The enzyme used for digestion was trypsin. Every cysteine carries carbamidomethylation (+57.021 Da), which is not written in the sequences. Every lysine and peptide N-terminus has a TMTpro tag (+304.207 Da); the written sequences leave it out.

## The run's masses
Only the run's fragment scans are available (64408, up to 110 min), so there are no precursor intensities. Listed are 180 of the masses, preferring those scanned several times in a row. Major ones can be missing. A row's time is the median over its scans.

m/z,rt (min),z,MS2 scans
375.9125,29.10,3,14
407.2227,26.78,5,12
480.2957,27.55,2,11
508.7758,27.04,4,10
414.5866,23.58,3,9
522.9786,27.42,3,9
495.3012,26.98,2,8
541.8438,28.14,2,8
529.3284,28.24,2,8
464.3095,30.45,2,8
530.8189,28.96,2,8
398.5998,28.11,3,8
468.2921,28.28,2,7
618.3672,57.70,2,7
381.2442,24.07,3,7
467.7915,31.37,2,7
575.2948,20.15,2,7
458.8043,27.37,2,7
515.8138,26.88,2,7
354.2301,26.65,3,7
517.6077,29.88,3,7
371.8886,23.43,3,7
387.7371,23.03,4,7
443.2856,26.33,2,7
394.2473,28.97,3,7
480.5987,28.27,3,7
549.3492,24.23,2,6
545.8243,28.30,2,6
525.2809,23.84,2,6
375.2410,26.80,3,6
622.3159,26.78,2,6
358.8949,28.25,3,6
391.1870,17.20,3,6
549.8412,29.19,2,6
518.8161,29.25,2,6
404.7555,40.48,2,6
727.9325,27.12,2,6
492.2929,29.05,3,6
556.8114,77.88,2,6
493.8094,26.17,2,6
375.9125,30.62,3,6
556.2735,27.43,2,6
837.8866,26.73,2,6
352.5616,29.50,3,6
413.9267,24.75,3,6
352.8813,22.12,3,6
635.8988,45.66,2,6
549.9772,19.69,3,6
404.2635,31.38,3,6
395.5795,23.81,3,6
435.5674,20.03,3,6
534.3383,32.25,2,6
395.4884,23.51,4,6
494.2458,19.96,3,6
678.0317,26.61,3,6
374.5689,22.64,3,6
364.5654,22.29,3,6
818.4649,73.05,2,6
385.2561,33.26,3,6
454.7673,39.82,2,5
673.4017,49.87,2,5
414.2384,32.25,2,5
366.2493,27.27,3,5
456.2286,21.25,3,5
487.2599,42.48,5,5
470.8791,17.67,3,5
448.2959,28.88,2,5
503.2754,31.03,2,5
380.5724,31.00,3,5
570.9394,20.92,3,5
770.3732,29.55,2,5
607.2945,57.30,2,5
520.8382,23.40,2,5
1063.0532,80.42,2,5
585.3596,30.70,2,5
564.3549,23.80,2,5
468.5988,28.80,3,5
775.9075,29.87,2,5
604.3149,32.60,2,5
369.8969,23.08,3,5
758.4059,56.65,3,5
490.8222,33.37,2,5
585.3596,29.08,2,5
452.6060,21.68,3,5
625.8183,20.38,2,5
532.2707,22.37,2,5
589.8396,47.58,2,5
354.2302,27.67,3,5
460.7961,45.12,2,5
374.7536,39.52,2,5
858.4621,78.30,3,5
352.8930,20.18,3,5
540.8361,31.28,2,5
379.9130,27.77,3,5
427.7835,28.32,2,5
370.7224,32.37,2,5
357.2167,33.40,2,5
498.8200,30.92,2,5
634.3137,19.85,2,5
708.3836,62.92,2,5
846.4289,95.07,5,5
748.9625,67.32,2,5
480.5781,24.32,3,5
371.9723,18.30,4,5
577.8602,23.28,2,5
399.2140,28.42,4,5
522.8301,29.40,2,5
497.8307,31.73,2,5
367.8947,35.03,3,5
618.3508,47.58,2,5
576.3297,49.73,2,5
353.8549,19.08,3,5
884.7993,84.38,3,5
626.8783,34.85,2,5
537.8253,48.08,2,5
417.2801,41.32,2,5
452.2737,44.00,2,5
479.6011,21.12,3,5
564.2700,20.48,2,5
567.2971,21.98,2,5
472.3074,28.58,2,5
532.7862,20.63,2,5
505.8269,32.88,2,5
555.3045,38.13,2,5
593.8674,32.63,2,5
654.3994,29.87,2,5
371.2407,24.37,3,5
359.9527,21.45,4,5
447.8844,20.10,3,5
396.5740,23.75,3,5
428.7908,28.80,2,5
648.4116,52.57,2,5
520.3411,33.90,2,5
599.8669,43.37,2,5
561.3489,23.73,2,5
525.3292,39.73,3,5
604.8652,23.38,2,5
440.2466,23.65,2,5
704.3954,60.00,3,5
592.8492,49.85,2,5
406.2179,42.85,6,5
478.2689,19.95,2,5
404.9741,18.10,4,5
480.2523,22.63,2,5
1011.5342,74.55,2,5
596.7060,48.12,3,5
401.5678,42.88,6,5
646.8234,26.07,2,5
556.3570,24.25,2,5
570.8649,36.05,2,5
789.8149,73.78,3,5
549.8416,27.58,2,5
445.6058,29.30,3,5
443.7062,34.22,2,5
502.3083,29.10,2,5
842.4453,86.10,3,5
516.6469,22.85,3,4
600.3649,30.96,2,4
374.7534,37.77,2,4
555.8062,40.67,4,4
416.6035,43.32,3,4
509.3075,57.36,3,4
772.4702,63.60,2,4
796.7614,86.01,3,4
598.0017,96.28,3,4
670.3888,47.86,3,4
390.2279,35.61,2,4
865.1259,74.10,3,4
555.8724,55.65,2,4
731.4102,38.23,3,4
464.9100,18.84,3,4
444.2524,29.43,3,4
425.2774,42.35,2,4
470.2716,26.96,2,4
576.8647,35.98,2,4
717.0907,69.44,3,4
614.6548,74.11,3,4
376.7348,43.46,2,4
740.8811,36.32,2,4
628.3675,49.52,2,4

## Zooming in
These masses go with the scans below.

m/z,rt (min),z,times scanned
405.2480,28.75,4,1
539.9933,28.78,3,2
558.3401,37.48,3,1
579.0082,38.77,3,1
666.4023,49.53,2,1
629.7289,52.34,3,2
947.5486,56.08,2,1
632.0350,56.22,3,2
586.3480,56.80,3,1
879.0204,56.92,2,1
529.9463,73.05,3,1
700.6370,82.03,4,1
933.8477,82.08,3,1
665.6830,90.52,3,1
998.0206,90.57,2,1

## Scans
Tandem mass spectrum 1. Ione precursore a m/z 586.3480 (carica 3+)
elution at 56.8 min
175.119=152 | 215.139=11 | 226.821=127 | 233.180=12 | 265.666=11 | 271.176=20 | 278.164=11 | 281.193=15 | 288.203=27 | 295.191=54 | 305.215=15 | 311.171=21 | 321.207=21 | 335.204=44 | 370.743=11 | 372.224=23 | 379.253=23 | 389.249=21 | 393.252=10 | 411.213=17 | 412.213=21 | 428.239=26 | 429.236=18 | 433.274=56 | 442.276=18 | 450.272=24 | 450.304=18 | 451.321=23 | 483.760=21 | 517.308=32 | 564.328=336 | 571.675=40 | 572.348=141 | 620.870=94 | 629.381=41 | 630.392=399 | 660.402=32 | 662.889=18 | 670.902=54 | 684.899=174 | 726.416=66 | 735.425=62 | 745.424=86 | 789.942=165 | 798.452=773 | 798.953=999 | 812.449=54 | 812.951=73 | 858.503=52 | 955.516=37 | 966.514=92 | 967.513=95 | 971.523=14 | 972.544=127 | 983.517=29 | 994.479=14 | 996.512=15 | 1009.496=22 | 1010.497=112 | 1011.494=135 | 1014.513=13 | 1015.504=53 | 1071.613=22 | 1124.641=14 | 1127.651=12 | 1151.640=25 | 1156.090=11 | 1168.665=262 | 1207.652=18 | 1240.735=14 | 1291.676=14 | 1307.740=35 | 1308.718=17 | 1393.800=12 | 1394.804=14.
Interpretation: QRPVNLDLQTIR
Posterior probability: 99%
Peak annotations:
175.119  y1
215.139  int. TI
271.176  y2-NH3
288.203  y2
295.191  b2^2
305.215  tag ion
311.171  int. PVN
335.204  b3-NH3^2
372.224  y3-NH3
389.249  y3
393.252  b4^2
433.274  b1
450.272  b5^2
517.308  y4
564.328  b7^2
572.348  b2-NH3
620.870  b8^2
630.392  y5
662.889  y11^2
684.899  b9^2
726.416  b10-H2O^2
735.425  b10^2
745.424  y6
858.503  y7
955.516  y8-NH3
972.544  y8
1071.613  y9
1127.651  b7
1151.640  y10-NH3
1168.665  y10
1240.735  b8
1307.740  y11-NH3

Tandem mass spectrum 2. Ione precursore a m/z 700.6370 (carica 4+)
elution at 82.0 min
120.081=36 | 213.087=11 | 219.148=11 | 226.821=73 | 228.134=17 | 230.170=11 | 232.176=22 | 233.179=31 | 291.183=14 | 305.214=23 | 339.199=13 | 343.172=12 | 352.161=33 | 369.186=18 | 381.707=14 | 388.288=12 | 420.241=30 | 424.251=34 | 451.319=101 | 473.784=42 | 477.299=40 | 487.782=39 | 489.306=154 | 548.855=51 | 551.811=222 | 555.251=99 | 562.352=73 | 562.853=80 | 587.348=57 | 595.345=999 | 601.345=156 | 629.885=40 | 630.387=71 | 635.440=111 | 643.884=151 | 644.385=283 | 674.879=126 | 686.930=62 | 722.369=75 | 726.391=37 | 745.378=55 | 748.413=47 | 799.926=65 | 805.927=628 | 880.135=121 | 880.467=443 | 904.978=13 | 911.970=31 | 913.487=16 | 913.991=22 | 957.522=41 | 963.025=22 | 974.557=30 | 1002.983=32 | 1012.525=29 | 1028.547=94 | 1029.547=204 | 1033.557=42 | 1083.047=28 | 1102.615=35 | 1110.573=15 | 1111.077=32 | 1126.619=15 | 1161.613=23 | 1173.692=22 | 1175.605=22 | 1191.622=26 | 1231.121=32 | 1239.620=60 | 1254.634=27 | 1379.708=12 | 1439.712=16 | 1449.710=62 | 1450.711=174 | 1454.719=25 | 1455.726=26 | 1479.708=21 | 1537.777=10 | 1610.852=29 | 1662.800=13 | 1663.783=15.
Interpretation: DREGIVQVFFDPDRADALK
Posterior probability: 99%
Peak annotations:
120.081  Imm-F
213.087  int. DP
228.134  int. VQ
305.214  tag ion
343.172  int. REG
369.186  int. PDR
381.707  b4^2
420.241  b1
451.319  y1
487.782  b6^2
489.306  y6^2
551.811  b7^2
555.251  int. PDRAD
595.345  y8^2
601.345  b8^2
635.440  y3
674.879  b9^2
722.369  b16^3
726.391  y10^2
745.378  b4-NH3
748.413  b10^2
799.926  y11^2
805.927  b11^2
904.978  y13-NH3^2
911.970  b13^2
913.487  y13^2
913.991  y13^2+i
957.522  b6-NH3
963.025  y14^2
974.557  b6
1083.047  b16^2
1102.615  b7
1610.852  b11

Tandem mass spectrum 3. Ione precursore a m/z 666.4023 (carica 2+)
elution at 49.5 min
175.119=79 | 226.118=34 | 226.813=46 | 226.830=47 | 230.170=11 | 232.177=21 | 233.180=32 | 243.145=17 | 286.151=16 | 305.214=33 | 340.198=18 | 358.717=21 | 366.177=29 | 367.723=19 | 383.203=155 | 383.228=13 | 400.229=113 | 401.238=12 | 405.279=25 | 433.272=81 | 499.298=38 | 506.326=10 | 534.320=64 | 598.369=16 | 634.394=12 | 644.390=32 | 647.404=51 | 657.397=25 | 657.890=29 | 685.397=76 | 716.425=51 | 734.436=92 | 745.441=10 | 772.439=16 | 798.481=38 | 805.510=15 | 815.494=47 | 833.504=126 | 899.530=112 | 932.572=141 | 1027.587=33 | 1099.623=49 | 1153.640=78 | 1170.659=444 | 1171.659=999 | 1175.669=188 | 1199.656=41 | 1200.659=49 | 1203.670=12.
Interpretation: QTISVVPQR
Posterior probability: 99%
Peak annotations:
175.119  y1
286.151  y2-NH3
305.214  tag ion
383.203  y3-NH3
383.228  int. SVVP
400.229  y3
401.238  int. TISV
405.279  a1
433.272  b1
499.298  y4
506.326  a2
534.320  b2
598.369  y5
647.404  b3
657.397  precursor-H2O^2
657.890  precursor-NH3^2
685.397  y6
716.425  b4-H2O
734.436  b4
798.481  y7
805.510  a5
815.494  b5-H2O
833.504  b5
899.530  y8
932.572  b6

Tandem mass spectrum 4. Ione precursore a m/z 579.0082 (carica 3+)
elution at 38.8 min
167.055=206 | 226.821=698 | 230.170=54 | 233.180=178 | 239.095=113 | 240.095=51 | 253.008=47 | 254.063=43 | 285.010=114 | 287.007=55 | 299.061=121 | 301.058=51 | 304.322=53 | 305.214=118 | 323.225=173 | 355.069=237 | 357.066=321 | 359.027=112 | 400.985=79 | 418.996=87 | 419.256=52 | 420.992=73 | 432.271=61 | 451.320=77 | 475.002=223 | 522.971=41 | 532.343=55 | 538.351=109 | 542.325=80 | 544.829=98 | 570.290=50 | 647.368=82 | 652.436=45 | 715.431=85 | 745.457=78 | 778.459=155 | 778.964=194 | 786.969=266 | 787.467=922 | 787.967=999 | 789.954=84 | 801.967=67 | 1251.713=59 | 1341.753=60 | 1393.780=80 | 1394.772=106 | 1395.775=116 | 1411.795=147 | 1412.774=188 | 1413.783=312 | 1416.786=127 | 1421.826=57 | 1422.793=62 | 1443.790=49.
Interpretation: NLDQAQPGRK
Posterior probability: 90%
Peak annotations:
305.214  tag ion
419.256  b1
451.320  y1
532.343  b2
544.829  y7^2
647.368  b3

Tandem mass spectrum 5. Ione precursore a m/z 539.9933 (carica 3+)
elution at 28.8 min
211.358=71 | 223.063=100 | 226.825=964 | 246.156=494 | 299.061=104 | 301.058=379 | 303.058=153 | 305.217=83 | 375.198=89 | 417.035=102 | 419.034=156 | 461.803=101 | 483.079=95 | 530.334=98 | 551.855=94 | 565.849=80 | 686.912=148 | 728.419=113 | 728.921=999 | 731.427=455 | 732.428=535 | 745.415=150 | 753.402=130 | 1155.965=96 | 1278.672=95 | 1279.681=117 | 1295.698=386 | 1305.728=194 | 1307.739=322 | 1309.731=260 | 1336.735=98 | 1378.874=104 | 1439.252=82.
Interpretation: QKGHAIEAR
Posterior probability: 99%
Peak annotations:
246.156  y2
305.217  tag ion
375.198  y3
461.803  b3^2
530.334  b4^2
565.849  b5^2
686.912  b7^2
753.402  y7

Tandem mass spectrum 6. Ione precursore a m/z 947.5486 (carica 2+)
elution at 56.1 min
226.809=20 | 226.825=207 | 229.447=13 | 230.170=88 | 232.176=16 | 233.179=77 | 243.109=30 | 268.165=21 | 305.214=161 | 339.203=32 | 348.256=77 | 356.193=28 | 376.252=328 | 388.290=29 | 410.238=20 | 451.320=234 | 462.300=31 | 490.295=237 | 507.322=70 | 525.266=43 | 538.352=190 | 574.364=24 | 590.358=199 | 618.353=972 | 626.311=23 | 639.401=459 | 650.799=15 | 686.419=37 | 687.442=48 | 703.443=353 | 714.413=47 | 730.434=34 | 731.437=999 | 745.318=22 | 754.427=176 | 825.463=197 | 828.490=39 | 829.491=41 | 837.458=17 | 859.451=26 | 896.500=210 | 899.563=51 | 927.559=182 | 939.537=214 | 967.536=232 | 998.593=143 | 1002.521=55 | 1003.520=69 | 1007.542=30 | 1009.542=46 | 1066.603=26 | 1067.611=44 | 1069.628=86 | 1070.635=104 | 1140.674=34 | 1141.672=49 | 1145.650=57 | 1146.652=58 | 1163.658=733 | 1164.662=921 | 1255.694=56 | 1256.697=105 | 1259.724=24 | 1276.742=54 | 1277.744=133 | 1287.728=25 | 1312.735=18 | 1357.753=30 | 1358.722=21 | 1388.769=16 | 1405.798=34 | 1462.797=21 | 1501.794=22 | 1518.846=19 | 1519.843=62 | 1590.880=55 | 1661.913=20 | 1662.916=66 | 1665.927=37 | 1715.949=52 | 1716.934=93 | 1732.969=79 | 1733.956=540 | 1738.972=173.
Interpretation: ANQLPVAAADTSK
Posterior probability: 99%
Peak annotations:
243.109  int. NQ
268.165  int. PVA
305.214  tag ion
339.203  int. QLP
348.256  a1
356.193  int. NQL
376.252  b1
410.238  int. PVAAA
451.320  y1
462.300  a2
490.295  b2
525.266  int. PVAAAD
538.352  y2
590.358  a3
618.353  b3
639.401  y3
703.443  a4
714.413  b4-NH3
731.437  b4
754.427  y4
825.463  y5
828.490  b5
829.491  b5+i
896.500  y6
899.563  a6
927.559  b6
967.536  y7
998.593  b7
1066.603  y8
1069.628  b8
1070.635  b8+i
1140.674  b9
1145.650  y9-H2O
1146.652  y9-H2O+i
1163.658  y9
1164.662  y9+i
1255.694  b10
1259.724  y10-NH3
1276.742  y10
1518.846  y12

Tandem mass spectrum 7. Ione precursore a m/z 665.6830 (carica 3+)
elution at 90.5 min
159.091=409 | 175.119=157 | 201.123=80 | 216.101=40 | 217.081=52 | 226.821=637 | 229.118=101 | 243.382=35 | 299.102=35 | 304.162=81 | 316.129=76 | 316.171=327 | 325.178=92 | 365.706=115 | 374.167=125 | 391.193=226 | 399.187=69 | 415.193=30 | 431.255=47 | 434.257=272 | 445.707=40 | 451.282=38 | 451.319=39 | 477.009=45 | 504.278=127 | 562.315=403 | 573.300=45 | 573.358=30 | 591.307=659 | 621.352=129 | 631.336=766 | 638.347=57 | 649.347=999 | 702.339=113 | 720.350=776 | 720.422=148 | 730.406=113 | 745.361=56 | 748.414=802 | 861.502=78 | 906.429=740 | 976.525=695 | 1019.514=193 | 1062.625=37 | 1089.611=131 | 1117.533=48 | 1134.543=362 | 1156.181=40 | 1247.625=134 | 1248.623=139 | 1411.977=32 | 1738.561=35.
Interpretation: EQSVIDLWESLSER
Posterior probability: 99%
Peak annotations:
159.091  Imm-W
175.119  y1
201.123  int. SL
217.081  int. ES
229.118  int. ID
304.162  y2
316.129  int. WE
374.167  y3-NH3
391.193  y3
434.257  b1
504.278  y4
562.315  b2
573.300  y5-H2O
591.307  y5
621.352  a3
631.336  b3-H2O
649.347  b3
702.339  y6-H2O
720.350  y6
720.422  a4
730.406  b4-H2O
748.414  b4
861.502  b5
906.429  y7
976.525  b6
1019.514  y8
1089.611  b7
1134.543  y9
1247.625  y10
1248.623  y10+i

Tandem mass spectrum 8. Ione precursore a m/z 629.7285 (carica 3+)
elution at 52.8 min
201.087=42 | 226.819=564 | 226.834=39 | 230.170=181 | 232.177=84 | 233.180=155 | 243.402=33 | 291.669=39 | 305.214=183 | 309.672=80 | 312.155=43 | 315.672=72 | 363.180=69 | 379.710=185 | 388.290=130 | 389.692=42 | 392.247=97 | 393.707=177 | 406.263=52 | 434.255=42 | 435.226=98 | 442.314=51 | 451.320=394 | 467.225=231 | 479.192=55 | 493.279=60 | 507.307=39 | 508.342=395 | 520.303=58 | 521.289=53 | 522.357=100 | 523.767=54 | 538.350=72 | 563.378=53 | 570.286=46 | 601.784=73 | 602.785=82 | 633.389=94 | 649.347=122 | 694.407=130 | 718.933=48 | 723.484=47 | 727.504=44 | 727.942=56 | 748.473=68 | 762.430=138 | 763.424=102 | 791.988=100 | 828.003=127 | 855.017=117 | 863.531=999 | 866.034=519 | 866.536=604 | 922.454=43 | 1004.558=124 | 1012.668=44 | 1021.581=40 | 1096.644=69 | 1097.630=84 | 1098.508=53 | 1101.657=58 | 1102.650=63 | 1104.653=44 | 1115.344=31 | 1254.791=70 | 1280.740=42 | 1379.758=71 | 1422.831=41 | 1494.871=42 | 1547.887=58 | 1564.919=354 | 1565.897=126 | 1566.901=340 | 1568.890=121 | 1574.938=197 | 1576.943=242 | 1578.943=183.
Interpretation: SELQELKK
Posterior probability: 60%
Peak annotations:
305.214  tag ion
392.247  b1
442.314  y2^2
451.320  y1
521.289  b2
563.378  y4^2
718.933  b7^2
748.473  y7^2
762.430  b4
1004.558  b6

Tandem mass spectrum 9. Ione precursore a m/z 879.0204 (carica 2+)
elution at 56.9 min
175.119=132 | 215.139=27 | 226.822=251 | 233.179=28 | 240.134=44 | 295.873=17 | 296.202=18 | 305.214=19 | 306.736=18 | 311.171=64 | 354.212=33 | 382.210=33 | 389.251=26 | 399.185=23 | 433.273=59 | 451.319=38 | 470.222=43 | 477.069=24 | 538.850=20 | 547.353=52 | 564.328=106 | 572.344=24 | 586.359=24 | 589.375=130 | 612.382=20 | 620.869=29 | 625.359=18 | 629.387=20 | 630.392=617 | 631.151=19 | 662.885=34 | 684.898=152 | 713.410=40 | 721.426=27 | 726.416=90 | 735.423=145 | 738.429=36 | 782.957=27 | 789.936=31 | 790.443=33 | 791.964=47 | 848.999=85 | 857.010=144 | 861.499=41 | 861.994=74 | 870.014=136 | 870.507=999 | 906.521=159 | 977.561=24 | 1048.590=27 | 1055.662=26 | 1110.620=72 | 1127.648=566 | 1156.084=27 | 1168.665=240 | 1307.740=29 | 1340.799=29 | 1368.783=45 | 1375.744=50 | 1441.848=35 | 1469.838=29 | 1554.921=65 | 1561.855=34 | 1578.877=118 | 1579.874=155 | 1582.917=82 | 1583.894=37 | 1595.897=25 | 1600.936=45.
The same neutral mass as scan 1, in a different charge state and at about the same time. The peaks in common include scan 1's b8^2, b9^2, b10^2, y1, y3, y5, y10 and y11^2.
Interpretation: QRPVNLDLQTIR
Posterior probability: 99%
Peak annotations:
175.119  y1
215.139  int. TI
305.214  tag ion
311.171  int. PVN
389.251  y3
433.273  b1
564.328  b7^2
572.344  b2-NH3
589.375  b2
612.382  y5-H2O
620.869  b8^2
630.392  y5
662.885  y11^2
684.898  b9^2
726.416  b10-H2O^2
735.423  b10^2
782.957  b11-H2O^2
791.964  b11^2
870.014  precursor-H2O^2
870.507  precursor-NH3^2
1110.620  b7-NH3
1127.648  b7
1168.665  y10
1307.740  y11-NH3
1340.799  a9
1368.783  b9
1441.848  a10
1469.838  b10
1554.921  a11
1582.917  b11

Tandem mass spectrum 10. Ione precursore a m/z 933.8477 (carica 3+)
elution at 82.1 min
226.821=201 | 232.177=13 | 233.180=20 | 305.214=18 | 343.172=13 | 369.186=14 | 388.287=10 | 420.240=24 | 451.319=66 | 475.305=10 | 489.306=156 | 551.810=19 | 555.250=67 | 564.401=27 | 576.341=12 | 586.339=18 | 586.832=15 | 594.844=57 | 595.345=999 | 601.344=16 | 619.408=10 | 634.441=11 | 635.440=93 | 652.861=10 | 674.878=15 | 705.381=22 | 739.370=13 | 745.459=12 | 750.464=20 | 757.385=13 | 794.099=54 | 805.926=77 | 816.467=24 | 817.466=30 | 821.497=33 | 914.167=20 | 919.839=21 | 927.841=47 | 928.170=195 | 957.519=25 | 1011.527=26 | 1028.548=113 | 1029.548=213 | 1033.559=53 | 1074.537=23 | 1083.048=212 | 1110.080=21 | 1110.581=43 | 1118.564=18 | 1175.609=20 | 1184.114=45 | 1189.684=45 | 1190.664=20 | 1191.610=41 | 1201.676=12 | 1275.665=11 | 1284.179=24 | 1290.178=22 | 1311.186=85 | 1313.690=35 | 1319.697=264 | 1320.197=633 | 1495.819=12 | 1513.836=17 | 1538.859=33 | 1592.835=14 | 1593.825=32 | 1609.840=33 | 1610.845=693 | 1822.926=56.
Same neutral mass as scan 2, in a different charge state and at about the same time. The peaks in common include that scan's b9^2, b11, b11^2, b16^2, y1, y3, y6^2 and y8^2.
Interpretation: DREGIVQVFFDPDRADALK
Posterior probability: 99%
Peak annotations:
305.214  tag ion
343.172  int. REG
369.186  int. PDR
420.240  b1
451.319  y1
489.306  y6^2
551.810  b7^2
555.250  int. PDRAD
564.401  y2
576.341  b2
586.339  y8-H2O^2
586.832  y8-NH3^2
595.345  y8^2
601.344  b8^2
635.440  y3
652.861  y9^2
674.878  b9^2
705.381  b3
750.464  y4
794.099  y18^3
805.926  b11^2
821.497  y5
927.841  precursor-H2O^3
928.170  precursor-NH3^3
1074.537  b16-NH3^2
1083.048  b16^2
1118.564  b17^2
1189.684  y8
1201.676  b8
1495.819  b10
1592.835  b11-H2O
1593.825  b11-NH3
1610.845  b11
1822.926  b13

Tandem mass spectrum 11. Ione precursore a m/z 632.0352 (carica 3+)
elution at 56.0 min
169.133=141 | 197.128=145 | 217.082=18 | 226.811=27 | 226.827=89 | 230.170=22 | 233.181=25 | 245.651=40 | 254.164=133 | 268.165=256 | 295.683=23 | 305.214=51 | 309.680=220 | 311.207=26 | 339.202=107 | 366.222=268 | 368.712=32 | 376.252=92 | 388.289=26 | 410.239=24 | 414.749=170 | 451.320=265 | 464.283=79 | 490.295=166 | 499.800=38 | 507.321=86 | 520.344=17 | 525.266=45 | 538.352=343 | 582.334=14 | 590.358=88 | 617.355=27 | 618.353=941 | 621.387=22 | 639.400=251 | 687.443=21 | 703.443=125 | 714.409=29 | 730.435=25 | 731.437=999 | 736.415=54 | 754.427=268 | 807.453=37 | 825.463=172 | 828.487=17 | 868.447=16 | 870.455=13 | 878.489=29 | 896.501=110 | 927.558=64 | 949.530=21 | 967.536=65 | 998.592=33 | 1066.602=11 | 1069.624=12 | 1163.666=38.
The same neutral mass as scan 6, in a different charge state and at about the same time. Shared peaks include scan 6's y2, y3, y4, y5, y6, y7, y8 and y9.
Interpretation: ANQLPVAAADTSK
Posterior probability: 99%
Peak annotations:
169.133  int. PV-CO
197.128  int. PV
217.082  int. DT
268.165  int. PVA
305.214  tag ion
339.202  int. QLP
368.712  y4-H2O^2
376.252  b1
410.239  int. PVAAA
451.320  y1
490.295  b2
520.344  y2-H2O
525.266  int. PVAAAD
538.352  y2
582.334  y9^2
590.358  a3
618.353  b3
621.387  y3-H2O
639.400  y3
703.443  a4
714.409  b4-NH3
731.437  b4
736.415  y4-H2O
754.427  y4
807.453  y5-H2O
825.463  y5
828.487  b5
878.489  y6-H2O
896.501  y6
927.558  b6
949.530  y7-H2O
967.536  y7
998.592  b7
1066.602  y8
1069.624  b8
1163.666  y9

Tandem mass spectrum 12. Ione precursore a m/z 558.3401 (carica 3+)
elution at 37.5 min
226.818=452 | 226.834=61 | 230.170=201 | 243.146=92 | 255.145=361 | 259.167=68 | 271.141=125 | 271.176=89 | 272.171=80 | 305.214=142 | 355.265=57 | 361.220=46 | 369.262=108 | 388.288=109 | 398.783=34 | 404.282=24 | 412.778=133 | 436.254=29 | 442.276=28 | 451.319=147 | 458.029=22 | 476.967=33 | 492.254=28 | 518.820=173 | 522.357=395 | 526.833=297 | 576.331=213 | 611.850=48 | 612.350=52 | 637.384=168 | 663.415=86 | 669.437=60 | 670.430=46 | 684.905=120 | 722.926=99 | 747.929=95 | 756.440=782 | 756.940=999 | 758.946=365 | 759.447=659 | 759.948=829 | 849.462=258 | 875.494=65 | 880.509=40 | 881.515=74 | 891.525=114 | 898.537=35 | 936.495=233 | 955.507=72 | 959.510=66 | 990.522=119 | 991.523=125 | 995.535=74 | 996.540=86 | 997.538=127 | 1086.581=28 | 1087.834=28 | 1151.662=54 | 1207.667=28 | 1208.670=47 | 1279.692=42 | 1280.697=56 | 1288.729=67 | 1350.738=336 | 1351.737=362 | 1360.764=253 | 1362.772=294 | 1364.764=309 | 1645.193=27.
Interpretation: KSPDDAK
Posterior probability: 99%
Peak annotations:
305.214  tag ion
369.262  b1^2
412.778  b2^2
451.319  y1
518.820  b4^2
522.357  y2
576.331  b5^2
611.850  b6^2
612.350  b6^2+i
637.384  y3
849.462  y5
936.495  y6
1151.662  b5

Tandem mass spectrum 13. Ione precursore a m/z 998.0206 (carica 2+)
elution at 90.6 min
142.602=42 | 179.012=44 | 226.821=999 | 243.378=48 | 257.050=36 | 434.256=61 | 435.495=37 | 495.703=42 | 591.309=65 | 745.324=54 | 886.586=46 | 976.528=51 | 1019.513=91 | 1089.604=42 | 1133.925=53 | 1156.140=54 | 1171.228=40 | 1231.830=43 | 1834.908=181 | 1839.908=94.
Same neutral mass as scan 7, at another charge and at about the same time. The peaks in common include that scan's b1, b6, b7, y5 and y8.
Interpretation: EQSVIDLWESLSER
Posterior probability: 90%
Peak annotations:
434.256  b1
591.309  y5
976.528  b6
1019.513  y8
1089.604  b7

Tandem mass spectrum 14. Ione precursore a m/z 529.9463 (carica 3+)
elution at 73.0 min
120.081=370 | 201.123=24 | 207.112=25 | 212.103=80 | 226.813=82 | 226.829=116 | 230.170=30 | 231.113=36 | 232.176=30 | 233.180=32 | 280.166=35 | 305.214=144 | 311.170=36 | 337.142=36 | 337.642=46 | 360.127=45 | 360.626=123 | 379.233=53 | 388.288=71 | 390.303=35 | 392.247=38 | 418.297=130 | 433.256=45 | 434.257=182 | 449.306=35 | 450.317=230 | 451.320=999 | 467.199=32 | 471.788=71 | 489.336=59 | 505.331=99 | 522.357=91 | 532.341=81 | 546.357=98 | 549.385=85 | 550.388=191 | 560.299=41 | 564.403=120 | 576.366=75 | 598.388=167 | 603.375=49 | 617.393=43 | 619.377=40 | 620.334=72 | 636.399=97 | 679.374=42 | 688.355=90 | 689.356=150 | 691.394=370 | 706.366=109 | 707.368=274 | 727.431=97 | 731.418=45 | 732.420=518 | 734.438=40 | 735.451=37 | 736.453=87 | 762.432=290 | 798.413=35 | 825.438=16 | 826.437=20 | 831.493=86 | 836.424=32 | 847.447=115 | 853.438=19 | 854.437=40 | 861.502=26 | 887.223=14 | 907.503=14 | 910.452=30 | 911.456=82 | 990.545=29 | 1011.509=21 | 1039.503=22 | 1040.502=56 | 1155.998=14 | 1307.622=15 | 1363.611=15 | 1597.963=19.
Interpretation: unassigned
Seems to contain ions of: SLADAVEFK/3 at m/z 529.98, with y1 451.320, b2 505.331, b3 576.366, y2 598.388, b4 691.394, y3 727.431, b5 762.432, b6 861.502, b7 990.545

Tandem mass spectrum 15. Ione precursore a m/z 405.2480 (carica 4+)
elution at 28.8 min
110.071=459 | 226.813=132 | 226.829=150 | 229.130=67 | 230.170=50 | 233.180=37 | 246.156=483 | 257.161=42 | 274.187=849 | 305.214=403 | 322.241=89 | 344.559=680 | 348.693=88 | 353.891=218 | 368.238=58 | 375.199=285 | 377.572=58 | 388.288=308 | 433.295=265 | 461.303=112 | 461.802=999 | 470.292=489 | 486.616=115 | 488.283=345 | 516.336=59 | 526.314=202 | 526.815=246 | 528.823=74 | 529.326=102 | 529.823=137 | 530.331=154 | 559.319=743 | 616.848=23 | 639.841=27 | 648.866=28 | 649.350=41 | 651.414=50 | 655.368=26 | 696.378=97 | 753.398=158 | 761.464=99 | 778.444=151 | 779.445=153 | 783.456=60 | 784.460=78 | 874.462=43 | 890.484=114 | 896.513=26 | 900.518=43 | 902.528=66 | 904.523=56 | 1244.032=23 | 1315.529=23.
The same neutral mass as scan 5, in a different charge state and at about the same time. Shared peaks include that scan's b3^2, b4^2, y2, y3 and y7.
Interpretation: QKGHAIEAR
Posterior probability: 99%
Peak annotations:
110.071  Imm-H
229.130  y2-NH3
246.156  y2
305.214  tag ion
348.693  y6^2
353.891  b4^3
375.199  y3
377.572  b5^3
433.295  b2^2
461.802  b3^2
488.283  y4
530.331  b4^2
559.319  y5
696.378  y6
753.398  y7

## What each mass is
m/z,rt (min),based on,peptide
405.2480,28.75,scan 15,QKGHAIEAR
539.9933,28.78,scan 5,QKGHAIEAR
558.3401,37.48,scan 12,KSPDDAK
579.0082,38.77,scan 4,NLDQAQPGRK
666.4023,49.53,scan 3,QTISVVPQR
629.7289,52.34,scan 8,SELQELKK (uncertain)
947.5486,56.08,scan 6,ANQLPVAAADTSK
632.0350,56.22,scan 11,ANQLPVAAADTSK
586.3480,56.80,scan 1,QRPVNLDLQTIR
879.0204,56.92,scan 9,QRPVNLDLQTIR
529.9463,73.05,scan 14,unassigned
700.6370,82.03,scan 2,DREGIVQVFFDPDRADALK
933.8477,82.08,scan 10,DREGIVQVFFDPDRADALK
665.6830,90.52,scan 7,EQSVIDLWESLSER
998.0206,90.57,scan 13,EQSVIDLWESLSER